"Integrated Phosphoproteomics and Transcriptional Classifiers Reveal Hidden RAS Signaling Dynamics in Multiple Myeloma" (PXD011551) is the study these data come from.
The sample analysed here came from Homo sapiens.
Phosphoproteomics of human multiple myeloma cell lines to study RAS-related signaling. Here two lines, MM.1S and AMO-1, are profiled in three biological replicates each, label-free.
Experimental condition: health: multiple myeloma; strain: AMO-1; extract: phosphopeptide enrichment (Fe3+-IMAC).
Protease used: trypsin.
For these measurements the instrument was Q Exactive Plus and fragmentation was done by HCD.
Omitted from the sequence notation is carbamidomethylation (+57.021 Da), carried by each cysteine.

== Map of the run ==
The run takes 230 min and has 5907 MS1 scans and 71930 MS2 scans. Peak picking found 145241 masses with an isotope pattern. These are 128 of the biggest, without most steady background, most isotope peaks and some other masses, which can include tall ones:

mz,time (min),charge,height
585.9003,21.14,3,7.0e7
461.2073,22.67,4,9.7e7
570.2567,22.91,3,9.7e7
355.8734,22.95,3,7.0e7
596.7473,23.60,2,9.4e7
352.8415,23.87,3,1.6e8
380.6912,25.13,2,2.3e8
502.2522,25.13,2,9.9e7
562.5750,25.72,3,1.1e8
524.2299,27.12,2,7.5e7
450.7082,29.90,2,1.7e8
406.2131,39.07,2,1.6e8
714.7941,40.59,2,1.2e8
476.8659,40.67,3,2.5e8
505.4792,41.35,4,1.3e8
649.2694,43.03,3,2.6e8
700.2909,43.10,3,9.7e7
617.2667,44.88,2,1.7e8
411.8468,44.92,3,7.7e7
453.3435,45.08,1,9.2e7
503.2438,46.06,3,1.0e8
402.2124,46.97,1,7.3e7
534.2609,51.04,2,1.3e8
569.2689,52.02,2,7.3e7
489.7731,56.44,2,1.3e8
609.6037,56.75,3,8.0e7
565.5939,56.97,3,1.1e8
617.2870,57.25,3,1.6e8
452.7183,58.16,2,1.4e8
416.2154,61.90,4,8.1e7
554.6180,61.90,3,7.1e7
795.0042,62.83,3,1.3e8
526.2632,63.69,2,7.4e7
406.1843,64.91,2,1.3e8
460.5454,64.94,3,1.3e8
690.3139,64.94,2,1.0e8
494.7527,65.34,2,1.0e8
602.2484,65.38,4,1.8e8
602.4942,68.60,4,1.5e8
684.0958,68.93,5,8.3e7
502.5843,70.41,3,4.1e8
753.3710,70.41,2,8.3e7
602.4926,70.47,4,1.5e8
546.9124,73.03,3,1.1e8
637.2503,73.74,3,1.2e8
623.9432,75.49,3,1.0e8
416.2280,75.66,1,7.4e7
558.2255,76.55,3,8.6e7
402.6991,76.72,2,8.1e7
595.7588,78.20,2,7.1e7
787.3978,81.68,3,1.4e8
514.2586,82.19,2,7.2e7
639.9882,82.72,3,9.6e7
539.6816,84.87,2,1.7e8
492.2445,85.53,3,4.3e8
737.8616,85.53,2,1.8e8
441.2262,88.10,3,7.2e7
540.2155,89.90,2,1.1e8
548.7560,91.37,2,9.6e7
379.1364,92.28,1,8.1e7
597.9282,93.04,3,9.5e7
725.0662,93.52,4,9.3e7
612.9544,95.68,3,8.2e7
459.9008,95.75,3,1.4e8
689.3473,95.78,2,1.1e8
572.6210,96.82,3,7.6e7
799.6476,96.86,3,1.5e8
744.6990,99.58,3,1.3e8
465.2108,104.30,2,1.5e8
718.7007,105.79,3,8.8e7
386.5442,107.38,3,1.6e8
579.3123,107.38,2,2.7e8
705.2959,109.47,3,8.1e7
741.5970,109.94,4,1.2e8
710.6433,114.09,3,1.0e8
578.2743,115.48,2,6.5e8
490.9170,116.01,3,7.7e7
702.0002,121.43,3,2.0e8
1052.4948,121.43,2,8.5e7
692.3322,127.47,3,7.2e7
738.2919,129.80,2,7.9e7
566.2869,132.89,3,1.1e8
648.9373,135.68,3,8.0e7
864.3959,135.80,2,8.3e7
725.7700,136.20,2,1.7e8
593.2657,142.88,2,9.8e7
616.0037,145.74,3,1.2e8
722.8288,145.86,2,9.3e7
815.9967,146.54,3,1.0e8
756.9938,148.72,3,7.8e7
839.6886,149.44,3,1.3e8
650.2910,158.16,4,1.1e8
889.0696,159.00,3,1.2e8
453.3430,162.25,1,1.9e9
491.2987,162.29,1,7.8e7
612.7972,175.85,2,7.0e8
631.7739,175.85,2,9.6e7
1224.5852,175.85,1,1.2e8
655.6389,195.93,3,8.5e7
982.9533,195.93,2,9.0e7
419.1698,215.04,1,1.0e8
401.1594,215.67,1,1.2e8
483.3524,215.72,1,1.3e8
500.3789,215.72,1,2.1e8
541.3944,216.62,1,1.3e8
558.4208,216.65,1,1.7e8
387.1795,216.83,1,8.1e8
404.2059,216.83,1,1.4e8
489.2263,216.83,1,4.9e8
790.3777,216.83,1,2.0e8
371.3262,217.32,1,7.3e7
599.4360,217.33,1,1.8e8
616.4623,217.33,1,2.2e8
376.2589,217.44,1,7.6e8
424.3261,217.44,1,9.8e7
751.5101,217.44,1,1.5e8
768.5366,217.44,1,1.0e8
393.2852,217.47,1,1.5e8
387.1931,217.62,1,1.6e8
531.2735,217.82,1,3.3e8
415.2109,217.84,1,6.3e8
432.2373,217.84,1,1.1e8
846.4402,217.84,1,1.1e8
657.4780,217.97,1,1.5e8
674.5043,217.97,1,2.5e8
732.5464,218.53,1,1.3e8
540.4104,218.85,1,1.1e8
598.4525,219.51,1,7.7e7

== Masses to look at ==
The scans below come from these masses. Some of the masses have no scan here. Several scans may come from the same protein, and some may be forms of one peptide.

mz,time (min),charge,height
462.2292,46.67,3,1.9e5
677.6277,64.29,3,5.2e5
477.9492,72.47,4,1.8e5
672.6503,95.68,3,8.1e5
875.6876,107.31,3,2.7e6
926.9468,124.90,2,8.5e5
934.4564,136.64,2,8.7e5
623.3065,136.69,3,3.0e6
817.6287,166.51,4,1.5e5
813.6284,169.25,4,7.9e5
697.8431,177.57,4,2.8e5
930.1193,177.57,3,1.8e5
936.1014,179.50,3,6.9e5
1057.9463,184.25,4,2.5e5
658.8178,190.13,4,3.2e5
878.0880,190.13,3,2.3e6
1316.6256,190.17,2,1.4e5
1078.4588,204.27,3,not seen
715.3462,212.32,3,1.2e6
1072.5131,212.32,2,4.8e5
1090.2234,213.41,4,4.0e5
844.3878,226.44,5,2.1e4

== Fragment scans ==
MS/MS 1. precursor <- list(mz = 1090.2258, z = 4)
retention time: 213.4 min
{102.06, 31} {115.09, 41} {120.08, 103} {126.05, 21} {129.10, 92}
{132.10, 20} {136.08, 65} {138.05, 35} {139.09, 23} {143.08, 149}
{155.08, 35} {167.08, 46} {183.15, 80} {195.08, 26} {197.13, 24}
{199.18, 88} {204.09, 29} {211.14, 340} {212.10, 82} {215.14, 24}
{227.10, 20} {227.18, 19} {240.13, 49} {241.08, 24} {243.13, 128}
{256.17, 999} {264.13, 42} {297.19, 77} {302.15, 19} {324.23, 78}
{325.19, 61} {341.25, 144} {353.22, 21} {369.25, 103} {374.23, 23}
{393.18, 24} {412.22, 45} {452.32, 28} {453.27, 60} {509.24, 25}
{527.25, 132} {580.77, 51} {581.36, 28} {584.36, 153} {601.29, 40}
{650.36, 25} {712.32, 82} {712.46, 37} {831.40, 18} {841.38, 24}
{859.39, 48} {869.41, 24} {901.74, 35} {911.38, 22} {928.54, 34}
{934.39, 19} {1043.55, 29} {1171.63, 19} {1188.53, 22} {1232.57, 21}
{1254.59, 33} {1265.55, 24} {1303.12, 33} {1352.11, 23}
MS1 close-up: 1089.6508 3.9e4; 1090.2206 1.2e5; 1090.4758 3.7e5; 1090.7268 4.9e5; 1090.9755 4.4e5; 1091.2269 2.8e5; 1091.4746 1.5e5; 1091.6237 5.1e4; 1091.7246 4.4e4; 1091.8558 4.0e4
Possible sequences:
1. AALIPGGLS[+79.9663]DGQFYS[+79.9663]PPESEAGS[+79.9663]EEAEEKQDSEKPLLEL 25%
2. AALIPGGLS[+79.9663]DGQFYS[+79.9663]PPES[+79.9663]EAGSEEAEEKQDSEKPLLEL 20%
3. AALIPGGLSDGQFYS[+79.9663]PPES[+79.9663]EAGS[+79.9663]EEAEEKQDSEKPLLEL 10%
4. AALIPGGLS[+79.9663]DGQFYSPPES[+79.9663]EAGS[+79.9663]EEAEEKQDSEKPLLEL 10%
5. none of these 35%
Too few site-determining ions to place the modification firmly.
From: STARD3 N-terminal-like protein (STARD3NL, O95772), if the peptide is right
Fragment annotation (first sequence): y1+ 132.10, y3+ 374.23, y5+ 584.36, y6+ 712.46, y8+ 928.54, y9+ 1043.55, y10+ 1171.63, y11++ 650.36, b2+ 143.08, b3+ 256.17, b4+ 369.25, y2-H2O+ 243.13, y24-H2O++ 1352.11, a2+ 115.09, a4+ 341.25, internal PG 155.08, internal IP-CO 183.15, internal LI-CO 199.18, internal IP 211.14, internal PGG 212.10, internal PE 227.10, internal LI 227.18, internal LIP 324.23, internal IPGG 325.19, internal KPLL 452.32, internal PLLE 453.27, immonium E 102.06, immonium F 120.08, immonium Y 136.08

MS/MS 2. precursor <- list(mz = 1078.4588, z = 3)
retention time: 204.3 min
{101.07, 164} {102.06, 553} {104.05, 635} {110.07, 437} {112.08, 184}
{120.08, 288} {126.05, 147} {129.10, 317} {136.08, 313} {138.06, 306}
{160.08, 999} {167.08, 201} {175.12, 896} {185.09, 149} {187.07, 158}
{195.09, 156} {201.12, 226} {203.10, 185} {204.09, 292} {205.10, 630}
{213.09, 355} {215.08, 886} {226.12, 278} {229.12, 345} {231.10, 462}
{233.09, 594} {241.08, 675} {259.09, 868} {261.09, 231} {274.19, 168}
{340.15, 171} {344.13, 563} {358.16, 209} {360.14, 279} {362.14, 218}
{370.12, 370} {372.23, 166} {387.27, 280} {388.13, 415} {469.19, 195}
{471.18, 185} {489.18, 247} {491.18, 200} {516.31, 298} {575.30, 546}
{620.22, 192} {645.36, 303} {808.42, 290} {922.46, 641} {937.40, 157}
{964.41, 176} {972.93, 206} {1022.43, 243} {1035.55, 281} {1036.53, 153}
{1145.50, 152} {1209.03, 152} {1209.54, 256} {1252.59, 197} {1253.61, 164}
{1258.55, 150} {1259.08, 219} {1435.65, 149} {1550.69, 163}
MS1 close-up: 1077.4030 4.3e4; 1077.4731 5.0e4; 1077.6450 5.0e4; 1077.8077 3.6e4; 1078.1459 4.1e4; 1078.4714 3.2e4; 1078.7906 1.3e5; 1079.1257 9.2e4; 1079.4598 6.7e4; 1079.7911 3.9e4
Possible sequences:
1. MTEEEVEMLVAGHEDS[+79.9663]NGCINYEELVR 99%
From: a variant or close relative of Myosin light polypeptide 6 (MYL6, P60660)
Fragment annotation: y1+ 175.12, y2+ 274.19, y3+ 387.27, y4+ 516.31, y5+ 645.36, y6+ 808.42, y7+ 922.46, y8+ 1035.55, y10+ 1252.59, b2+ 233.09, b3+ 362.14, b4+ 491.18, b5+ 620.22, y12-H3PO4+ 1435.65, y13-H3PO4+ 1550.69, y16-H3PO4++ 937.40, y17-H3PO4++ 972.93, y21-H3PO4++ 1209.03, b2-H2O+ 215.08, b3-H2O+ 344.13, a2+ 205.10, internal GH 195.09, internal EV-CO 201.12, internal TE-CO 203.10, internal TE-H2O 213.09, internal EV 229.12, internal TE 231.10, internal EE-H2O 241.08, internal EE 259.09, internal EM 261.09, internal EEV-H2O 340.15, internal EEV 358.16, internal TEE 360.14, internal EEE-H2O 370.12, internal EEE 388.13, internal TEEE 489.18, immonium E 102.06, immonium M 104.05, immonium H 110.07, immonium Y 136.08, y21-H3PO4++ 13C 1209.54

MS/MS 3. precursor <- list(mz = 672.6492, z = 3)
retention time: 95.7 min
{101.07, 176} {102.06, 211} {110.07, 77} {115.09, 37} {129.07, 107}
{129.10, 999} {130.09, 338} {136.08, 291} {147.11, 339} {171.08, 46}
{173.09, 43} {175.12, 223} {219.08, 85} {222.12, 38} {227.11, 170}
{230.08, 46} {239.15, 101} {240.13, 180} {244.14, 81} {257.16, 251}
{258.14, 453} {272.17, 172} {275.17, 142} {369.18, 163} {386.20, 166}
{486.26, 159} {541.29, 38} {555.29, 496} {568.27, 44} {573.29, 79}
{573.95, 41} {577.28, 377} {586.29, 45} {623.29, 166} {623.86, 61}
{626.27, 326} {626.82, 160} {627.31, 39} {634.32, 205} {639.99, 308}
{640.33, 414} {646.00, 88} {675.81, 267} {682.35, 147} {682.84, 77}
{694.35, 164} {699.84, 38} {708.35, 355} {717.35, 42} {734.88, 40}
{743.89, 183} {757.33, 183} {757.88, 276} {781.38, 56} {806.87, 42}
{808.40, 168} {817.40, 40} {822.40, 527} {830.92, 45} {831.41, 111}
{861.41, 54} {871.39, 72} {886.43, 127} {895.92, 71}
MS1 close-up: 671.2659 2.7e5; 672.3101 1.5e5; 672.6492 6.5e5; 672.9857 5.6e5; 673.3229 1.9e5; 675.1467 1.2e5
Possible sequences:
1. SRIES[+79.9663]PERTDVYVEQK 90%
From: Zinc finger and BTB domain-containing protein 34 (ZBTB34, Q8NCN2)
Fragment annotation: y1+ 147.11, y2+ 275.17, y11++ 682.35, b2+ 244.14, b4+ 486.26, b10++ 626.27, b11++ 675.81, b12++ 757.33, b13++ 806.87, b14++ 871.39, y1-H2O+ 129.10, y1-NH3+ 130.09, y2-H2O+ 257.16, y2-NH3+ 258.14, y3-H2O+ 386.20, b2-NH3+ 227.11, b5-H3PO4+ 555.29, b7-H3PO4+ 781.38, b10-H3PO4++ 577.28, b11-H3PO4++ 626.82, b12-H3PO4++ 708.35, b13-H3PO4++ 757.88, b14-H3PO4++ 822.40, b15-H3PO4++ 886.43, precursor-H3PO4+++ 639.99, immonium Q 101.07, immonium E 102.06, immonium Y 136.08, precursor-H3PO4+++ 13C 640.33

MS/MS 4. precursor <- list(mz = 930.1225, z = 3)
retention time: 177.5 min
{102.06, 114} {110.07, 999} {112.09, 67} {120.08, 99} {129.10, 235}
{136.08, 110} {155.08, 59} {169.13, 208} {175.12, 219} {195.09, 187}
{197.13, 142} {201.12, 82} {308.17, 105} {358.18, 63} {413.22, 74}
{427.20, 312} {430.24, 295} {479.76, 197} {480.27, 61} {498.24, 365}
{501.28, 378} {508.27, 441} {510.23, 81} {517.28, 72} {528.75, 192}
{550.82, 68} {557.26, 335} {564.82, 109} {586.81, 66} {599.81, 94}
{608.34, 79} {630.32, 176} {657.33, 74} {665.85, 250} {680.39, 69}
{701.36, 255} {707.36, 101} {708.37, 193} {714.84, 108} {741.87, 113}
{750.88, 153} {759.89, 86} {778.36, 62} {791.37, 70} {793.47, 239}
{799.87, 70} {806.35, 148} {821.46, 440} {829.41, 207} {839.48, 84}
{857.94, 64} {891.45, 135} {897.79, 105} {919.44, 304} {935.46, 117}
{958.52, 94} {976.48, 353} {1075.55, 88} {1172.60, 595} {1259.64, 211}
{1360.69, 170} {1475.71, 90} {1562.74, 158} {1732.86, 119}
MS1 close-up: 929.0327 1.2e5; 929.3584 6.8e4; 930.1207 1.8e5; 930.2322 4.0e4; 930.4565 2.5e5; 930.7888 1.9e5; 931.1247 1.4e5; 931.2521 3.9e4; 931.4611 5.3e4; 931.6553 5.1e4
Possible sequences:
1. RSNS[+79.9663]APLIHGLSDTSPVFQAEAPSAR 90%
2. RS[+79.9663]NSAPLIHGLSDTSPVFQAEAPSAR 10%
Too few site-determining ions to place the modification firmly.
From: PPP2R1A-PPP2R2A-interacting phosphatase regulator 1 (PABIR1, Q96E09)
Fragment annotation (first sequence): y1+ 175.12, y4+ 430.24, y5+ 501.28, y6+ 630.32, y7+ 701.36, y8+ 829.41, y9+ 976.48, y10+ 1075.55, y11+ 1172.60, y11++ 586.81, y12+ 1259.64, y13+ 1360.69, y14+ 1475.71, y15+ 1562.74, y17+ 1732.86, y18++ 935.46, b3+ 358.18, b7+ 806.35, b8+ 919.44, b9++ 528.75, b10++ 557.26, b13++ 714.84, y4-NH3+ 413.22, b4-H3PO4+ 427.20, b5-H3PO4+ 498.24, b7-H3PO4+ 708.37, b8-H3PO4+ 821.46, b9-H3PO4+ 958.52, b9-H3PO4++ 479.76, b10-H3PO4++ 508.27, b11-H3PO4++ 564.82, b12-H3PO4++ 608.34, b13-H3PO4++ 665.85, b15-H3PO4++ 759.89, b15-H2O++ 799.87, b17-H3PO4++ 857.94, a7+ 778.36, a8+ 891.45, internal PV-CO 169.13, internal HG 195.09, internal PV 197.13, internal LS 201.12, internal IHG 308.17, immonium E 102.06, immonium H 110.07, immonium R-NH3 112.09, immonium F 120.08

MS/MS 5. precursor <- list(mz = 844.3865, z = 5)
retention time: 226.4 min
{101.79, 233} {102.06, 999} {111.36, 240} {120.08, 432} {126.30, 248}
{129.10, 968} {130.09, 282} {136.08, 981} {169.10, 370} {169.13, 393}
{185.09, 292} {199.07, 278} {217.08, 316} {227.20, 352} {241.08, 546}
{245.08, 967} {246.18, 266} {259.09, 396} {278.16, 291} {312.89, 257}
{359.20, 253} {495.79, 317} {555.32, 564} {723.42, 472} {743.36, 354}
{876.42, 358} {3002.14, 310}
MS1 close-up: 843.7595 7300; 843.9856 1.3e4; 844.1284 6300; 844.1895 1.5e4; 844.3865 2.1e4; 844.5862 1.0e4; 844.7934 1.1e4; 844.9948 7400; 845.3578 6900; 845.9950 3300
Possible sequences: unidentified

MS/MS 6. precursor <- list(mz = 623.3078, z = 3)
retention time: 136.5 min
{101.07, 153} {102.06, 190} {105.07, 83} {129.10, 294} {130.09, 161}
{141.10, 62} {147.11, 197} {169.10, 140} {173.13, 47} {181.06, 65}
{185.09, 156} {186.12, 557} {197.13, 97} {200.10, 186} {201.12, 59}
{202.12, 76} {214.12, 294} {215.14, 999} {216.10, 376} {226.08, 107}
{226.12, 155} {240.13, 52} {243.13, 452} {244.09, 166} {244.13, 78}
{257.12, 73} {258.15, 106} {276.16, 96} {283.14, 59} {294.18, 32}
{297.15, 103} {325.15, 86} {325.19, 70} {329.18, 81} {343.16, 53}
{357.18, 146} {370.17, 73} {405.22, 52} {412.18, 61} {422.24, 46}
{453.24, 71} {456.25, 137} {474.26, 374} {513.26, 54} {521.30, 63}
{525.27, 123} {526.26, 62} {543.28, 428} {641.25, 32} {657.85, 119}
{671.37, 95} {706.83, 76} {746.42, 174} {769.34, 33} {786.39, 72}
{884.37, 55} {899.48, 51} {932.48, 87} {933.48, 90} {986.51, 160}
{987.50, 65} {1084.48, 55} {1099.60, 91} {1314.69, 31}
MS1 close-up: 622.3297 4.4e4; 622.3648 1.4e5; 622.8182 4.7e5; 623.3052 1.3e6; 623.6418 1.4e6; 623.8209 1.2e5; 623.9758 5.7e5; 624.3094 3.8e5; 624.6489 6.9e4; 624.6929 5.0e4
Possible sequences:
1. LENVSQLSLDKS[+79.9663]PTEK 99%
From: Poly(ADP-ribose) glycohydrolase (PARG, Q86W56)
Fragment annotation: y1+ 147.11, y2+ 276.16, y4+ 474.26, y5+ 641.25, y6+ 769.34, y7+ 884.37, y9+ 1084.48, y12++ 706.83, b2+ 243.13, b3+ 357.18, b4+ 456.25, b5+ 543.28, y1-H2O+ 129.10, y1-NH3+ 130.09, y2-H2O+ 258.15, y6-H3PO4+ 671.37, y7-H3PO4+ 786.39, y8-H3PO4+ 899.48, y9-H3PO4+ 986.51, y10-H3PO4+ 1099.60, y12-H3PO4+ 1314.69, y12-H3PO4++ 657.85, b5-H2O+ 525.27, a2+ 215.14, a3+ 329.18, internal LS-CO 173.13, internal NV-CO 186.12, internal LS 201.12, internal NV 214.12, internal SQ 216.10, internal EN-H2O 226.08, internal EN 244.09, internal ENV-H2O 325.15, internal ENV 343.16, immonium Q 101.07, immonium E 102.06

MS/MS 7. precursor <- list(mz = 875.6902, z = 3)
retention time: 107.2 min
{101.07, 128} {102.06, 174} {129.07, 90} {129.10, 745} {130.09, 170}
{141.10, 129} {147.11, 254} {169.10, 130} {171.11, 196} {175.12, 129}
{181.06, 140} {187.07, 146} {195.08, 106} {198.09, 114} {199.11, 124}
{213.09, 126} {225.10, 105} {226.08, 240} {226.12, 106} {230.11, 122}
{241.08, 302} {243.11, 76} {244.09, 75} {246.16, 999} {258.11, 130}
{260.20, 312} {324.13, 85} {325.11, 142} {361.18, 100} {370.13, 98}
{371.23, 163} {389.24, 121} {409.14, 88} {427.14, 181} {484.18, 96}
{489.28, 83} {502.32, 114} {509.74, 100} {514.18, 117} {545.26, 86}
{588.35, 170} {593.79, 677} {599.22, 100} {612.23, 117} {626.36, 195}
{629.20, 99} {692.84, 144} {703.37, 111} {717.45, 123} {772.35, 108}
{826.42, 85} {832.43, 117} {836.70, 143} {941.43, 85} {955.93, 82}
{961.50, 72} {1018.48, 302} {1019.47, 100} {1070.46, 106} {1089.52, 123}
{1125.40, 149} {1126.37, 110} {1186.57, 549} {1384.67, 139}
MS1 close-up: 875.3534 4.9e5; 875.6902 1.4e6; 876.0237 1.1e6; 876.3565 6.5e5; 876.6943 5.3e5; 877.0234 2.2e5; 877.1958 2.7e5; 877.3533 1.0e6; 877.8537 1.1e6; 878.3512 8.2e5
Possible sequences:
1. QEEGADAS[+79.9663]EEDPTPAGEEDVKDAR 99%
From: Glutamate-rich protein 1 (ERICH1, Q86X53)
Fragment annotation: y1+ 175.12, y2+ 246.16, y3+ 361.18, y4+ 489.28, y5+ 588.35, y6+ 703.37, y9+ 1018.48, y9++ 509.74, y10+ 1089.52, y10++ 545.26, y11+ 1186.57, y11++ 593.79, y13+ 1384.67, y13++ 692.84, b2+ 258.11, b2-NH3+ 241.08, b3-NH3+ 370.13, b4-NH3+ 427.14, b6-H2O+ 612.23, a1+ 101.07, a2+ 230.11, internal GA 129.07, internal PA-CO 141.10, internal PA 169.10, internal PT-CO 171.11, internal EG 187.07, internal PT 199.11, internal DP 213.09, internal PAG 226.12, internal GAD 244.09, immonium E 102.06

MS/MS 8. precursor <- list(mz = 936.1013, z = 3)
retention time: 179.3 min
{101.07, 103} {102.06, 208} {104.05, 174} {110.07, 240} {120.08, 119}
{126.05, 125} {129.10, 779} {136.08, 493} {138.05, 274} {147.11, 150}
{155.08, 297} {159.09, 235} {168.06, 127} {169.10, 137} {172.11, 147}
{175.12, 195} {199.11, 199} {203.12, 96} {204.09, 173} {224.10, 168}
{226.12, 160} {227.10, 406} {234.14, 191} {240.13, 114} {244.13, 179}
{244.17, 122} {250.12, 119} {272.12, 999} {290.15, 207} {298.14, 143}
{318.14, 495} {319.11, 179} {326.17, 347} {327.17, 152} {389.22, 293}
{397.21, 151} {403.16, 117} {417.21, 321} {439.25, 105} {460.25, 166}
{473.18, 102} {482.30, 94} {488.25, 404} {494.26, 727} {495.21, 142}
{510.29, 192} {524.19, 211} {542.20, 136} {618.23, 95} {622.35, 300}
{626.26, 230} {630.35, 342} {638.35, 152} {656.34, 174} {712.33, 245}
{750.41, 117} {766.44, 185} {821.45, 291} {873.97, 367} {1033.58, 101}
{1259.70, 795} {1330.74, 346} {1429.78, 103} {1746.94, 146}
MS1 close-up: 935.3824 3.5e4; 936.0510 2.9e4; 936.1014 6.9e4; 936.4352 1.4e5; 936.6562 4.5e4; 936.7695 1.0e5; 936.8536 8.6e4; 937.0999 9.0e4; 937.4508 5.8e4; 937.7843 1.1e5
Possible sequences:
1. GDVMST[+79.9663]ACGTPGYVAPEVLAQKPYSK 35%
2. GDVMS[+79.9663]TACGTPGYVAPEVLAQKPYSK 35%
3. GDVMSTACGT[+79.9663]PGYVAPEVLAQKPYSK 30%
Too few site-determining ions to place the modification firmly.
From: Calcium/calmodulin-dependent protein kinase type 1D (CAMK1D, Q8IU85)
Fragment annotation (first sequence): y1+ 147.11, y2+ 234.14, y3+ 397.21, y3++ 199.11, y4+ 494.26, y5+ 622.35, y6+ 750.41, y7+ 821.45, y11+ 1259.70, y11++ 630.35, y12+ 1330.74, y16+ 1746.94, y16++ 873.97, b3+ 272.12, b4+ 403.16, y1-H2O+ 129.10, a3+ 244.13, internal PG 155.08, internal AP 169.10, internal PE 227.10, internal APE 298.14, internal PGY 318.14, internal CGT 319.11, internal PEV 326.17, internal KPY 389.22, internal PGYV 417.21, internal PEVL 439.25, internal PGYVA 488.25, internal PEVLA 510.29, internal PEVLAQ 638.35, immonium Q 101.07, immonium E 102.06, immonium M 104.05, immonium Y 136.08

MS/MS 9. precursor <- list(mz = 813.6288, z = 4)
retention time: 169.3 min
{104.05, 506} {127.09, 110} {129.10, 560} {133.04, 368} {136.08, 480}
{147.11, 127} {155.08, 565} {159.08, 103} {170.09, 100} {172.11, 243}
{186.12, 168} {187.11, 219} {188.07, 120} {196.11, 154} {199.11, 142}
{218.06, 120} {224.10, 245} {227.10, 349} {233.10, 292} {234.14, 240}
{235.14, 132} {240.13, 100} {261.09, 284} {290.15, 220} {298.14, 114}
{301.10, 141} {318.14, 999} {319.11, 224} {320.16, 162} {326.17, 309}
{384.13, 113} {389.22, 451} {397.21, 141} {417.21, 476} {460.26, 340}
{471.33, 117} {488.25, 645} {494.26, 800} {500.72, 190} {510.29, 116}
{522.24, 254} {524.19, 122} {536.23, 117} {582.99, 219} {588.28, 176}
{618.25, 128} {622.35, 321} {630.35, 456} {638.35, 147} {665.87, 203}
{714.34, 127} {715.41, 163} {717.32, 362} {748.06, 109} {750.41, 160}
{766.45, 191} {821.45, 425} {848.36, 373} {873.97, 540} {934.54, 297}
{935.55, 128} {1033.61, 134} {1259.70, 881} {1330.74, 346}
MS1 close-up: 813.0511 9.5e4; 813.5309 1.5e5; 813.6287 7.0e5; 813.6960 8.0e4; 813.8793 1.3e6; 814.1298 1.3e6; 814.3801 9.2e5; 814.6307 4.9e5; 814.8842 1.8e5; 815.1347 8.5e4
Possible sequences:
1. MEGKGDVMSTACGT[+79.9663]PGYVAPEVLAQKPYSK 50%
2. MEGKGDVMS[+79.9663]TACGTPGYVAPEVLAQKPYSK 25%
3. MEGKGDVMST[+79.9663]ACGTPGYVAPEVLAQKPYSK 20%
Too few site-determining ions to place the modification firmly.
From: Calcium/calmodulin-dependent protein kinase type 1D (CAMK1D, Q8IU85)
Fragment annotation (first sequence): y1+ 147.11, y2+ 234.14, y3+ 397.21, y3++ 199.11, y4+ 494.26, y5+ 622.35, y6+ 750.41, y7+ 821.45, y8+ 934.54, y9+ 1033.61, y11+ 1259.70, y11++ 630.35, y12+ 1330.74, y12++ 665.87, y16++ 873.97, y16+++ 582.99, b2+ 261.09, b6+ 618.25, b7+ 717.32, b8+ 848.36, y1-H2O+ 129.10, a2+ 233.10, internal PG-CO 127.09, internal PG 155.08, internal GK 186.12, internal CG 218.06, internal PE 227.10, internal APE 298.14, internal PGY 318.14, internal GYV 320.16, internal PEV 326.17, internal KPY 389.22, internal PGYV 417.21, internal PGYVA 488.25, internal PEVLA 510.29, internal PEVLAQ 638.35, immonium M 104.05, immonium C(cam) 133.04, immonium Y 136.08

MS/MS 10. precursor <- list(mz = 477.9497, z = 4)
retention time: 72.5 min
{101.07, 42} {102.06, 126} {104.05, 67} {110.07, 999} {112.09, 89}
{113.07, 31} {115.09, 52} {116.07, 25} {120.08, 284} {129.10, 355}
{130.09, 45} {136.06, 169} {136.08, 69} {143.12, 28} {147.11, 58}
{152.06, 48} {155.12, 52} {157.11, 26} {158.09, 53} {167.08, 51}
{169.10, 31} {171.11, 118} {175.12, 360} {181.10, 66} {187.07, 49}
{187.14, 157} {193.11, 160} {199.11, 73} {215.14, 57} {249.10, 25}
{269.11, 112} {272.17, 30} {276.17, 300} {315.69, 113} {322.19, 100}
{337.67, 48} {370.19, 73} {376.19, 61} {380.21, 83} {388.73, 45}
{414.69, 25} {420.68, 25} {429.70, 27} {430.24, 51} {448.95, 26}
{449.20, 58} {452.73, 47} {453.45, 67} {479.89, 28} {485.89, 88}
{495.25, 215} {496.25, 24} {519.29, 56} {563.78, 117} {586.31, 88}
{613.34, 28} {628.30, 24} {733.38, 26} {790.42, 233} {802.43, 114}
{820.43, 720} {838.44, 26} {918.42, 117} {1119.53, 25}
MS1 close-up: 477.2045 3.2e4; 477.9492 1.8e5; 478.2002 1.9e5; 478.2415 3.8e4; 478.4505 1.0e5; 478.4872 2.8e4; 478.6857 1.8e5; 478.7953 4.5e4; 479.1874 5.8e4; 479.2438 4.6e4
Possible sequences:
1. HMS[+79.9663]SMEHTEEGLRER 70%
2. HMSS[+79.9663]MEHTEEGLRER 30%
Too few site-determining ions to place the modification firmly.
From: BCAS3 microtubule associated cell migration factor (BCAS3, Q9H6U6)
Fragment annotation (first sequence): y1+ 175.12, y5++ 315.69, y6++ 380.21, y8++ 495.25, y9++ 563.78, y9+++ 376.19, y10++ 628.30, b2+ 269.11, y1-H2O+ 157.11, y1-NH3+ 158.09, y5-NH3+ 613.34, precursor-H3PO4++++ 453.45, immonium E 102.06, immonium M 104.05, immonium H 110.07, immonium R-NH3 112.09

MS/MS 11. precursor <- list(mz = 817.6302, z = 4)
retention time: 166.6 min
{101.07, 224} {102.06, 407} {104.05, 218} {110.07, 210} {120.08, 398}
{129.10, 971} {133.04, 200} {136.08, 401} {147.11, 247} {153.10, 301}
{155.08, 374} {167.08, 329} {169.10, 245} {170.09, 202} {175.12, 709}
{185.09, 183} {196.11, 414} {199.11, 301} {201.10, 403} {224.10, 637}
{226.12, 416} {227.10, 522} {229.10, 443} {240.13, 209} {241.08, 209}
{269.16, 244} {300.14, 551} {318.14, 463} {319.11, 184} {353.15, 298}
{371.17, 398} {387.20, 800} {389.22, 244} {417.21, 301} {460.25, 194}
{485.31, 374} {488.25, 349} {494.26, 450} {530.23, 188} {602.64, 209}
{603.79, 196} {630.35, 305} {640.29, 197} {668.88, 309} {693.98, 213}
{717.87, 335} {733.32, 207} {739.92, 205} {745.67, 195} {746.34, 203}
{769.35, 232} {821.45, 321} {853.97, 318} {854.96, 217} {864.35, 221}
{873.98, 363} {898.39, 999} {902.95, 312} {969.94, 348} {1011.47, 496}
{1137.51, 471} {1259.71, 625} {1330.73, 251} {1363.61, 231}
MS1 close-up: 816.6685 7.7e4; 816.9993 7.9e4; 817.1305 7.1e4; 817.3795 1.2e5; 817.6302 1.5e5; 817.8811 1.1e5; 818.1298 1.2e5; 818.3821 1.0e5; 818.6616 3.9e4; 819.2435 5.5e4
Possible sequences:
1. M[+15.9949]EGKGDVMS[+79.9663]TACGTPGYVAPEVLAQKPYSK 35%
2. MEGKGDVM[+15.9949]S[+79.9663]TACGTPGYVAPEVLAQKPYSK 20%
3. M[+15.9949]EGKGDVMSTACGT[+79.9663]PGYVAPEVLAQKPYSK 20%
4. M[+15.9949]EGKGDVMST[+79.9663]ACGTPGYVAPEVLAQKPYSK 15%
5. none of these 10%
Too few site-determining ions to place the modification firmly.
From: Calcium/calmodulin-dependent protein kinase type 1D (CAMK1D, Q8IU85)
Fragment annotation (first sequence): y1+ 147.11, y3++ 199.11, y4+ 494.26, y7+ 821.45, y11+ 1259.71, y11++ 630.35, y12+ 1330.73, y16++ 873.98, b7+ 733.32, b8+ 864.35, y1-H2O+ 129.10, immonium Q 101.07, immonium E 102.06, immonium M 104.05, immonium C(cam) 133.04, immonium Y 136.08

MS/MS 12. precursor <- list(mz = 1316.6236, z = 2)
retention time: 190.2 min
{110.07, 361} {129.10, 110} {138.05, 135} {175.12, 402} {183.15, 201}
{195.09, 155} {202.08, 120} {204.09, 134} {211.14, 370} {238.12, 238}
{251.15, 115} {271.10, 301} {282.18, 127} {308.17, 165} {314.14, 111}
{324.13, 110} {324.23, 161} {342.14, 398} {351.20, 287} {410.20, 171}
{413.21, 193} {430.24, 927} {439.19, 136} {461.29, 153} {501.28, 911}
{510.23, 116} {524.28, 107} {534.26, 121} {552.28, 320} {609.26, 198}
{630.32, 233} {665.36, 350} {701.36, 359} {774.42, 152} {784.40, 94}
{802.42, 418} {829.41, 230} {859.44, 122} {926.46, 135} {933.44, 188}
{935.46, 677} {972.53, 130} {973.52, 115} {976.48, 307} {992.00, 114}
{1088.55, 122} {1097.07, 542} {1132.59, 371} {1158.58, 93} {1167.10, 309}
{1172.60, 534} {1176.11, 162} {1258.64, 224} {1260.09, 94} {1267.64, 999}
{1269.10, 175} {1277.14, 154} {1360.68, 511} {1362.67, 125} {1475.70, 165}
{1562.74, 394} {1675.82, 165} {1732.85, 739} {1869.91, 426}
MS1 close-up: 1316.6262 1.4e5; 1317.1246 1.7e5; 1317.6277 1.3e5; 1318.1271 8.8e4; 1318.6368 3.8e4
Against scan 4, the neutral mass is about 156.11 Da lighter. Shared peaks include that scan's y8+, y9+, y11+, y13+, y14+, y15+, y17+ and y18++.
Possible sequences:
1. SNS[+79.9663]APLIHGLSDTSPVFQAEAPSAR 98%
From: PPP2R1A-PPP2R2A-interacting phosphatase regulator 1 (PABIR1, Q96E09)
Fragment annotation: y1+ 175.12, y4+ 430.24, y5+ 501.28, y6+ 630.32, y7+ 701.36, y8+ 829.41, y9+ 976.48, y11+ 1172.60, y13+ 1360.68, y14+ 1475.70, y15+ 1562.74, y16+ 1675.82, y17+ 1732.85, y18+ 1869.91, y18++ 935.46, y19++ 992.00, y21++ 1097.07, y22++ 1132.59, b2+ 202.08, y4-NH3+ 413.21, y18-H2O++ 926.46, y21-NH3++ 1088.55, y23-H3PO4++ 1167.10, b3-H3PO4+ 271.10, b4-H3PO4+ 342.14, b5-H3PO4+ 439.19, b6-H3PO4+ 552.28, b7-H3PO4+ 665.36, b8-H3PO4+ 802.42, b9-H3PO4+ 859.44, b10-H3PO4+ 972.53, b14-H3PO4+ 1362.67, precursor-H3PO4++ 1267.64, internal PL-CO 183.15, internal HG 195.09, internal PL 211.14, internal IH 251.15, internal APL 282.18, internal IHG 308.17, internal PLI 324.23, internal PLIH 461.29, immonium H 110.07

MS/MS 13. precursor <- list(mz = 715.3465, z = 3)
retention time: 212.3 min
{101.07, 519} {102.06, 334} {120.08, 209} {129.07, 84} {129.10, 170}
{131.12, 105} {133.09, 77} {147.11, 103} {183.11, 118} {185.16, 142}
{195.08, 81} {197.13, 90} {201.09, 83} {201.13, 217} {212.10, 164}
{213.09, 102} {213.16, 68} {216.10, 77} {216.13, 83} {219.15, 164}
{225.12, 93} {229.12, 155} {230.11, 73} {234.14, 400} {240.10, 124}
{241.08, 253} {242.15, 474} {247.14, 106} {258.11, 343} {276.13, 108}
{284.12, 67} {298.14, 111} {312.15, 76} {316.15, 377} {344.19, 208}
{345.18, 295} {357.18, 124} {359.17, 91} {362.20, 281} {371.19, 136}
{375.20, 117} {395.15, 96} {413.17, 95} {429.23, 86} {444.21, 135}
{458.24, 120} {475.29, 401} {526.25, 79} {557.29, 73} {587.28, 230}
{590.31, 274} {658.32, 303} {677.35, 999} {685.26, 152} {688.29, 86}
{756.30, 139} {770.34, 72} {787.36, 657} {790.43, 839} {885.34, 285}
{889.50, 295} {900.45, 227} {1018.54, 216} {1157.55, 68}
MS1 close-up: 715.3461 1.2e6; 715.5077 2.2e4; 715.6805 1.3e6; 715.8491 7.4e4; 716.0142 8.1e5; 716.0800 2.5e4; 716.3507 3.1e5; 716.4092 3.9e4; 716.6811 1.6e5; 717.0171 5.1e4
Possible sequences:
1. VFQT[+79.9663]EAELQEVISDLQSK 99%
From: DNA repair protein RAD50 (RAD50, Q92878)
Fragment annotation: y1+ 147.11, y2+ 234.14, y3+ 362.20, y4+ 475.29, y5+ 590.31, y6+ 677.35, y7+ 790.43, y8+ 889.50, y9+ 1018.54, b2+ 247.14, b3+ 375.20, b5+ 685.26, b6+ 756.30, b7+ 885.34, y1-H2O+ 129.10, y2-H2O+ 216.13, y3-H2O+ 344.19, y3-NH3+ 345.18, b4-H3PO4+ 458.24, b5-H3PO4+ 587.28, b6-H3PO4+ 658.32, b7-H3PO4+ 787.36, b8-H3PO4+ 900.45, b10-H3PO4+ 1157.55, a2+ 219.15, internal VI-CO 185.16, internal EA 201.09, internal VI 213.16, internal QS 216.10, internal EV 229.12, internal QE-CO 230.11, internal QE-H2O 240.10, internal LQ 242.15, internal QE 258.11, internal FQ 276.13, internal ISD-H2O 298.14, internal ISD 316.15, internal QEV 357.18, internal ELQ 371.19, internal EVIS 429.23, internal SDLQ 444.21, immonium Q 101.07, immonium E 102.06, immonium F 120.08

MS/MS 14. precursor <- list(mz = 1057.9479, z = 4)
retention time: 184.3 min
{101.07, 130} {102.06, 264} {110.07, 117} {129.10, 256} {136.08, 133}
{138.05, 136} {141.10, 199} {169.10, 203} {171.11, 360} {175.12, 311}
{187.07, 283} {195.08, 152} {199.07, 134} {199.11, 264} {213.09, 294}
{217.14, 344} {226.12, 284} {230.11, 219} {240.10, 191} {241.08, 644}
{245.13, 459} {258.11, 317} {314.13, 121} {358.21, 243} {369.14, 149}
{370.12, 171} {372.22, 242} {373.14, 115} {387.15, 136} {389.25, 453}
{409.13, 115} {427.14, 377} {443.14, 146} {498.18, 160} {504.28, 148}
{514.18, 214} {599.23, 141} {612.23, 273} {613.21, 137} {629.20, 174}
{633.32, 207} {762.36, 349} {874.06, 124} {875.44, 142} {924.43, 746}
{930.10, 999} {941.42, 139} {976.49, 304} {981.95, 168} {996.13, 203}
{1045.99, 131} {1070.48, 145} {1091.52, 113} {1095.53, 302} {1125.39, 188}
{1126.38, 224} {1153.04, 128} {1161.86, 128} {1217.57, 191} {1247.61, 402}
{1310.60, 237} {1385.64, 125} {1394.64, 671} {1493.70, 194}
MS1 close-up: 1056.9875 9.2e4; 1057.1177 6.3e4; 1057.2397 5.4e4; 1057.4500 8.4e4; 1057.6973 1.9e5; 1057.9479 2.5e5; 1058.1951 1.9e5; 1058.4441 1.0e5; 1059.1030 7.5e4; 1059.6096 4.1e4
Possible sequences:
1. QEEGADAS[+79.9663]EEDPTPAGEEDVKDAREEDGVDTIEEDLTR as its M+2 isotope 75%
2. QEEGADASEEDPT[+79.9663]PAGEEDVKDAREEDGVDTIEEDLTR as its M+2 isotope 20%
Too few site-determining ions to place the modification firmly.
From: Glutamate-rich protein 1 (ERICH1, Q86X53)
Fragment annotation (first sequence): y1+ 175.12, y3+ 389.25, y4+ 504.28, y5+ 633.32, y6+ 762.36, y7+ 875.44, y8+ 976.49, y9+ 1091.52, y11+ 1247.61, y16++ 924.43, y17++ 981.95, y18++ 1045.99, y19++ 1095.53, y20++ 1153.04, y21++ 1217.57, y23++ 1310.60, y23+++ 874.06, y25++ 1394.64, y25+++ 930.10, y27++ 1493.70, y27+++ 996.13, b2+ 258.11, b3+ 387.15, y3-NH3+ 372.22, y25-H2O++ 1385.64, b2-H2O+ 240.10, b2-NH3+ 241.08, b3-H2O+ 369.14, b3-NH3+ 370.12, b4-NH3+ 427.14, b5-NH3+ 498.18, b6-H2O+ 612.23, b6-NH3+ 613.21, a1+ 101.07, a2+ 230.11, internal PA-CO 141.10, internal PA 169.10, internal PT-CO 171.11, internal EG 187.07, internal PT 199.11, internal DP 213.09, internal PAG 226.12, internal DPT 314.13, internal EGAD 373.14, internal PAGEED 599.23, immonium E 102.06

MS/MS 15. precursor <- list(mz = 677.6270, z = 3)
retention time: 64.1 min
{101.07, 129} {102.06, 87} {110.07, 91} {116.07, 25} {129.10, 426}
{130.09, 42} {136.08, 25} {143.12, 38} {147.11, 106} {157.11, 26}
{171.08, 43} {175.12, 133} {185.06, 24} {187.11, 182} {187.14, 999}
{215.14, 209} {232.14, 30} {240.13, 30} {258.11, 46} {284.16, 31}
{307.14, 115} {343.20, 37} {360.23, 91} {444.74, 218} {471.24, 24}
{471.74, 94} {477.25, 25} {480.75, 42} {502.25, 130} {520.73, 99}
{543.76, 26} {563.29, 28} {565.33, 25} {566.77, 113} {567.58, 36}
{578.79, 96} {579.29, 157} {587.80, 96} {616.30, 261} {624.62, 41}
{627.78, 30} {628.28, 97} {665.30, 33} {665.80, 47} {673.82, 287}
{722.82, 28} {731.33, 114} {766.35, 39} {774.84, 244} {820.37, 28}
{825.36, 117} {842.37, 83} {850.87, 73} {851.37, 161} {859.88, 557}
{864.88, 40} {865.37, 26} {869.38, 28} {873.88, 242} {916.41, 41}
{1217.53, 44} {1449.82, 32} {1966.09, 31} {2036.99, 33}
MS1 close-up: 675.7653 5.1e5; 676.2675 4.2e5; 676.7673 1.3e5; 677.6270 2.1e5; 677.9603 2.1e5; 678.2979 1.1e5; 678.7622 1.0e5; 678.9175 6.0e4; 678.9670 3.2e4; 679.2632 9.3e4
Possible sequences:
1. TLS[+79.9663]TSDDVEDRENEKGR 90%
2. TLST[+79.9663]SDDVEDRENEKGR 5%
Too few site-determining ions to place the modification firmly.
From: Exocyst complex component 4 (EXOC4, Q96A65)
Fragment annotation (first sequence): y1+ 175.12, y2+ 232.14, y3+ 360.23, y7++ 444.74, y8++ 502.25, y9++ 566.77, y10++ 616.30, y11++ 673.82, y12++ 731.33, y13++ 774.84, y14++ 825.36, b2+ 215.14, y1-H2O+ 157.11, y11-NH3++ 665.30, y15-H3PO4++ 859.88, b3-H3PO4+ 284.16, a2+ 187.14, immonium E 102.06

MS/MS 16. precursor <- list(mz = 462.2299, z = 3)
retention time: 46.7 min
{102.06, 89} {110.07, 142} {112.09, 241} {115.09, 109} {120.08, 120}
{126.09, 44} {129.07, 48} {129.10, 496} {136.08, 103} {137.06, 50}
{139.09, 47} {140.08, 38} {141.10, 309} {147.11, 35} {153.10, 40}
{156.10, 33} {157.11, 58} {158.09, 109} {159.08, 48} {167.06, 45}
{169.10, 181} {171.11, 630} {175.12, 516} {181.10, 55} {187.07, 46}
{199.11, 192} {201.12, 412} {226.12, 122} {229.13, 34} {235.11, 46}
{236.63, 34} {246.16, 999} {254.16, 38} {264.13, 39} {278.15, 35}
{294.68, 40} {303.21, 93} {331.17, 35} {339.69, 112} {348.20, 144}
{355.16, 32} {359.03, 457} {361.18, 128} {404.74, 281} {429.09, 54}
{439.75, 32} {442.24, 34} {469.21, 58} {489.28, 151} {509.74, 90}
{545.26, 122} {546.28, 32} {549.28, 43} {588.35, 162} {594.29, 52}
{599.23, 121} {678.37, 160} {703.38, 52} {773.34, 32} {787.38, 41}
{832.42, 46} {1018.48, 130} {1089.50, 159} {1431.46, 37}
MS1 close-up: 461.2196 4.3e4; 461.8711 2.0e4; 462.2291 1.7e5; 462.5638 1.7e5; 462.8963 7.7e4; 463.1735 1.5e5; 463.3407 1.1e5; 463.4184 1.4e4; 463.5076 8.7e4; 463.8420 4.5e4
Relative to scan 7, the neutral mass is about 1240.38 Da lighter. The peaks in common include scan 7's y2+, y3+, y4+, y5+, y6+, y9+, y9++ and y10++.
Possible sequences:
1. PTPAGEEDVKDAR 99%
From: Glutamate-rich protein 1 (ERICH1, Q86X53)
Fragment annotation: y1+ 175.12, y2+ 246.16, y3+ 361.18, y3++ 181.10, y4+ 489.28, y5+ 588.35, y5++ 294.68, y6+ 703.38, y7+ 832.42, y9+ 1018.48, y9++ 509.74, y10++ 545.26, b2+ 199.11, y1-H2O+ 157.11, y1-NH3+ 158.09, y2-NH3+ 229.13, y4-NH3++ 236.63, b3-H2O+ 278.15, a2+ 171.11, internal AG 129.07, internal PA-CO 141.10, internal GE-CO 159.08, internal PA 169.10, internal GE 187.07, internal PAG 226.12, internal PAGE 355.16, internal PAGEED 599.23, immonium E 102.06, immonium R-NH3 112.09

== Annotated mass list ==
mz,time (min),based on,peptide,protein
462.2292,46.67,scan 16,PTPAGEEDVKDAR,ERICH1
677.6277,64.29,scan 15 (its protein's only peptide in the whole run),TLS[+79.9663]TSDDVEDRENEKGR (site uncertain),EXOC4 (rests on one peptide)
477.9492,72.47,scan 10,HMS[+79.9663]SMEHTEEGLRER (site uncertain),BCAS3
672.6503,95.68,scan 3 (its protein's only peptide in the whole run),SRIES[+79.9663]PERTDVYVEQK,ZBTB34 (rests on one peptide)
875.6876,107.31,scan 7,QEEGADAS[+79.9663]EEDPTPAGEEDVKDAR,ERICH1
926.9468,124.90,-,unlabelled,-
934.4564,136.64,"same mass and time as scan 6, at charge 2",LENVSQLSLDKS[+79.9663]PTEK,PARG
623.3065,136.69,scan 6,LENVSQLSLDKS[+79.9663]PTEK,PARG
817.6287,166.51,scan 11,M[+15.9949]EGKGDVMS[+79.9663]TACGTPGYVAPEVLAQKPYSK (site uncertain),CAMK1D
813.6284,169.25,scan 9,MEGKGDVMSTACGT[+79.9663]PGYVAPEVLAQKPYSK (site uncertain),CAMK1D
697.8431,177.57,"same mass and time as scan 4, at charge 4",RSNS[+79.9663]APLIHGLSDTSPVFQAEAPSAR (site uncertain),PABIR1
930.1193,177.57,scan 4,RSNS[+79.9663]APLIHGLSDTSPVFQAEAPSAR (site uncertain),PABIR1
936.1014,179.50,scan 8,GDVMST[+79.9663]ACGTPGYVAPEVLAQKPYSK (site uncertain),CAMK1D
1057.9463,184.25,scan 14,QEEGADAS[+79.9663]EEDPTPAGEEDVKDAREEDGVDTIEEDLTR as its M+2 isotope (site uncertain),ERICH1
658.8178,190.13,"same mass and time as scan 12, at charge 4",SNS[+79.9663]APLIHGLSDTSPVFQAEAPSAR,PABIR1
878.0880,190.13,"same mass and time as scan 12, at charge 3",SNS[+79.9663]APLIHGLSDTSPVFQAEAPSAR,PABIR1
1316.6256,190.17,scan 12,SNS[+79.9663]APLIHGLSDTSPVFQAEAPSAR,PABIR1
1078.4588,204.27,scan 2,MTEEEVEMLVAGHEDS[+79.9663]NGCINYEELVR,a variant or close relative of MYL6
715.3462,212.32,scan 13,VFQT[+79.9663]EAELQEVISDLQSK,RAD50
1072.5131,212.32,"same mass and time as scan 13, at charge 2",VFQT[+79.9663]EAELQEVISDLQSK,RAD50
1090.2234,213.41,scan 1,AALIPGGLS[+79.9663]DGQFYS[+79.9663]PPESEAGS[+79.9663]EEAEEKQDSEKPLLEL (only a guess),"STARD3NL, if the peptide is right"
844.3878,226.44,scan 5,unlabelled,-

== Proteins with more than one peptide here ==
- Scans 4 and 12: 2 peptides of PPP2R1A-PPP2R2A-interacting phosphatase regulator 1 (PABIR1, Q96E09). These scans cover residues 34-59 of its 287 residues.
- Scans 7, 14 and 16: 3 peptides of Glutamate-rich protein 1 (ERICH1, Q86X53). These scans cover residues 247-284 of its 443 residues.
- Scans 8, 9 and 11: 2 peptides of Calcium/calmodulin-dependent protein kinase type 1D (CAMK1D, Q8IU85). These scans cover residues 171-200 of its 385 residues.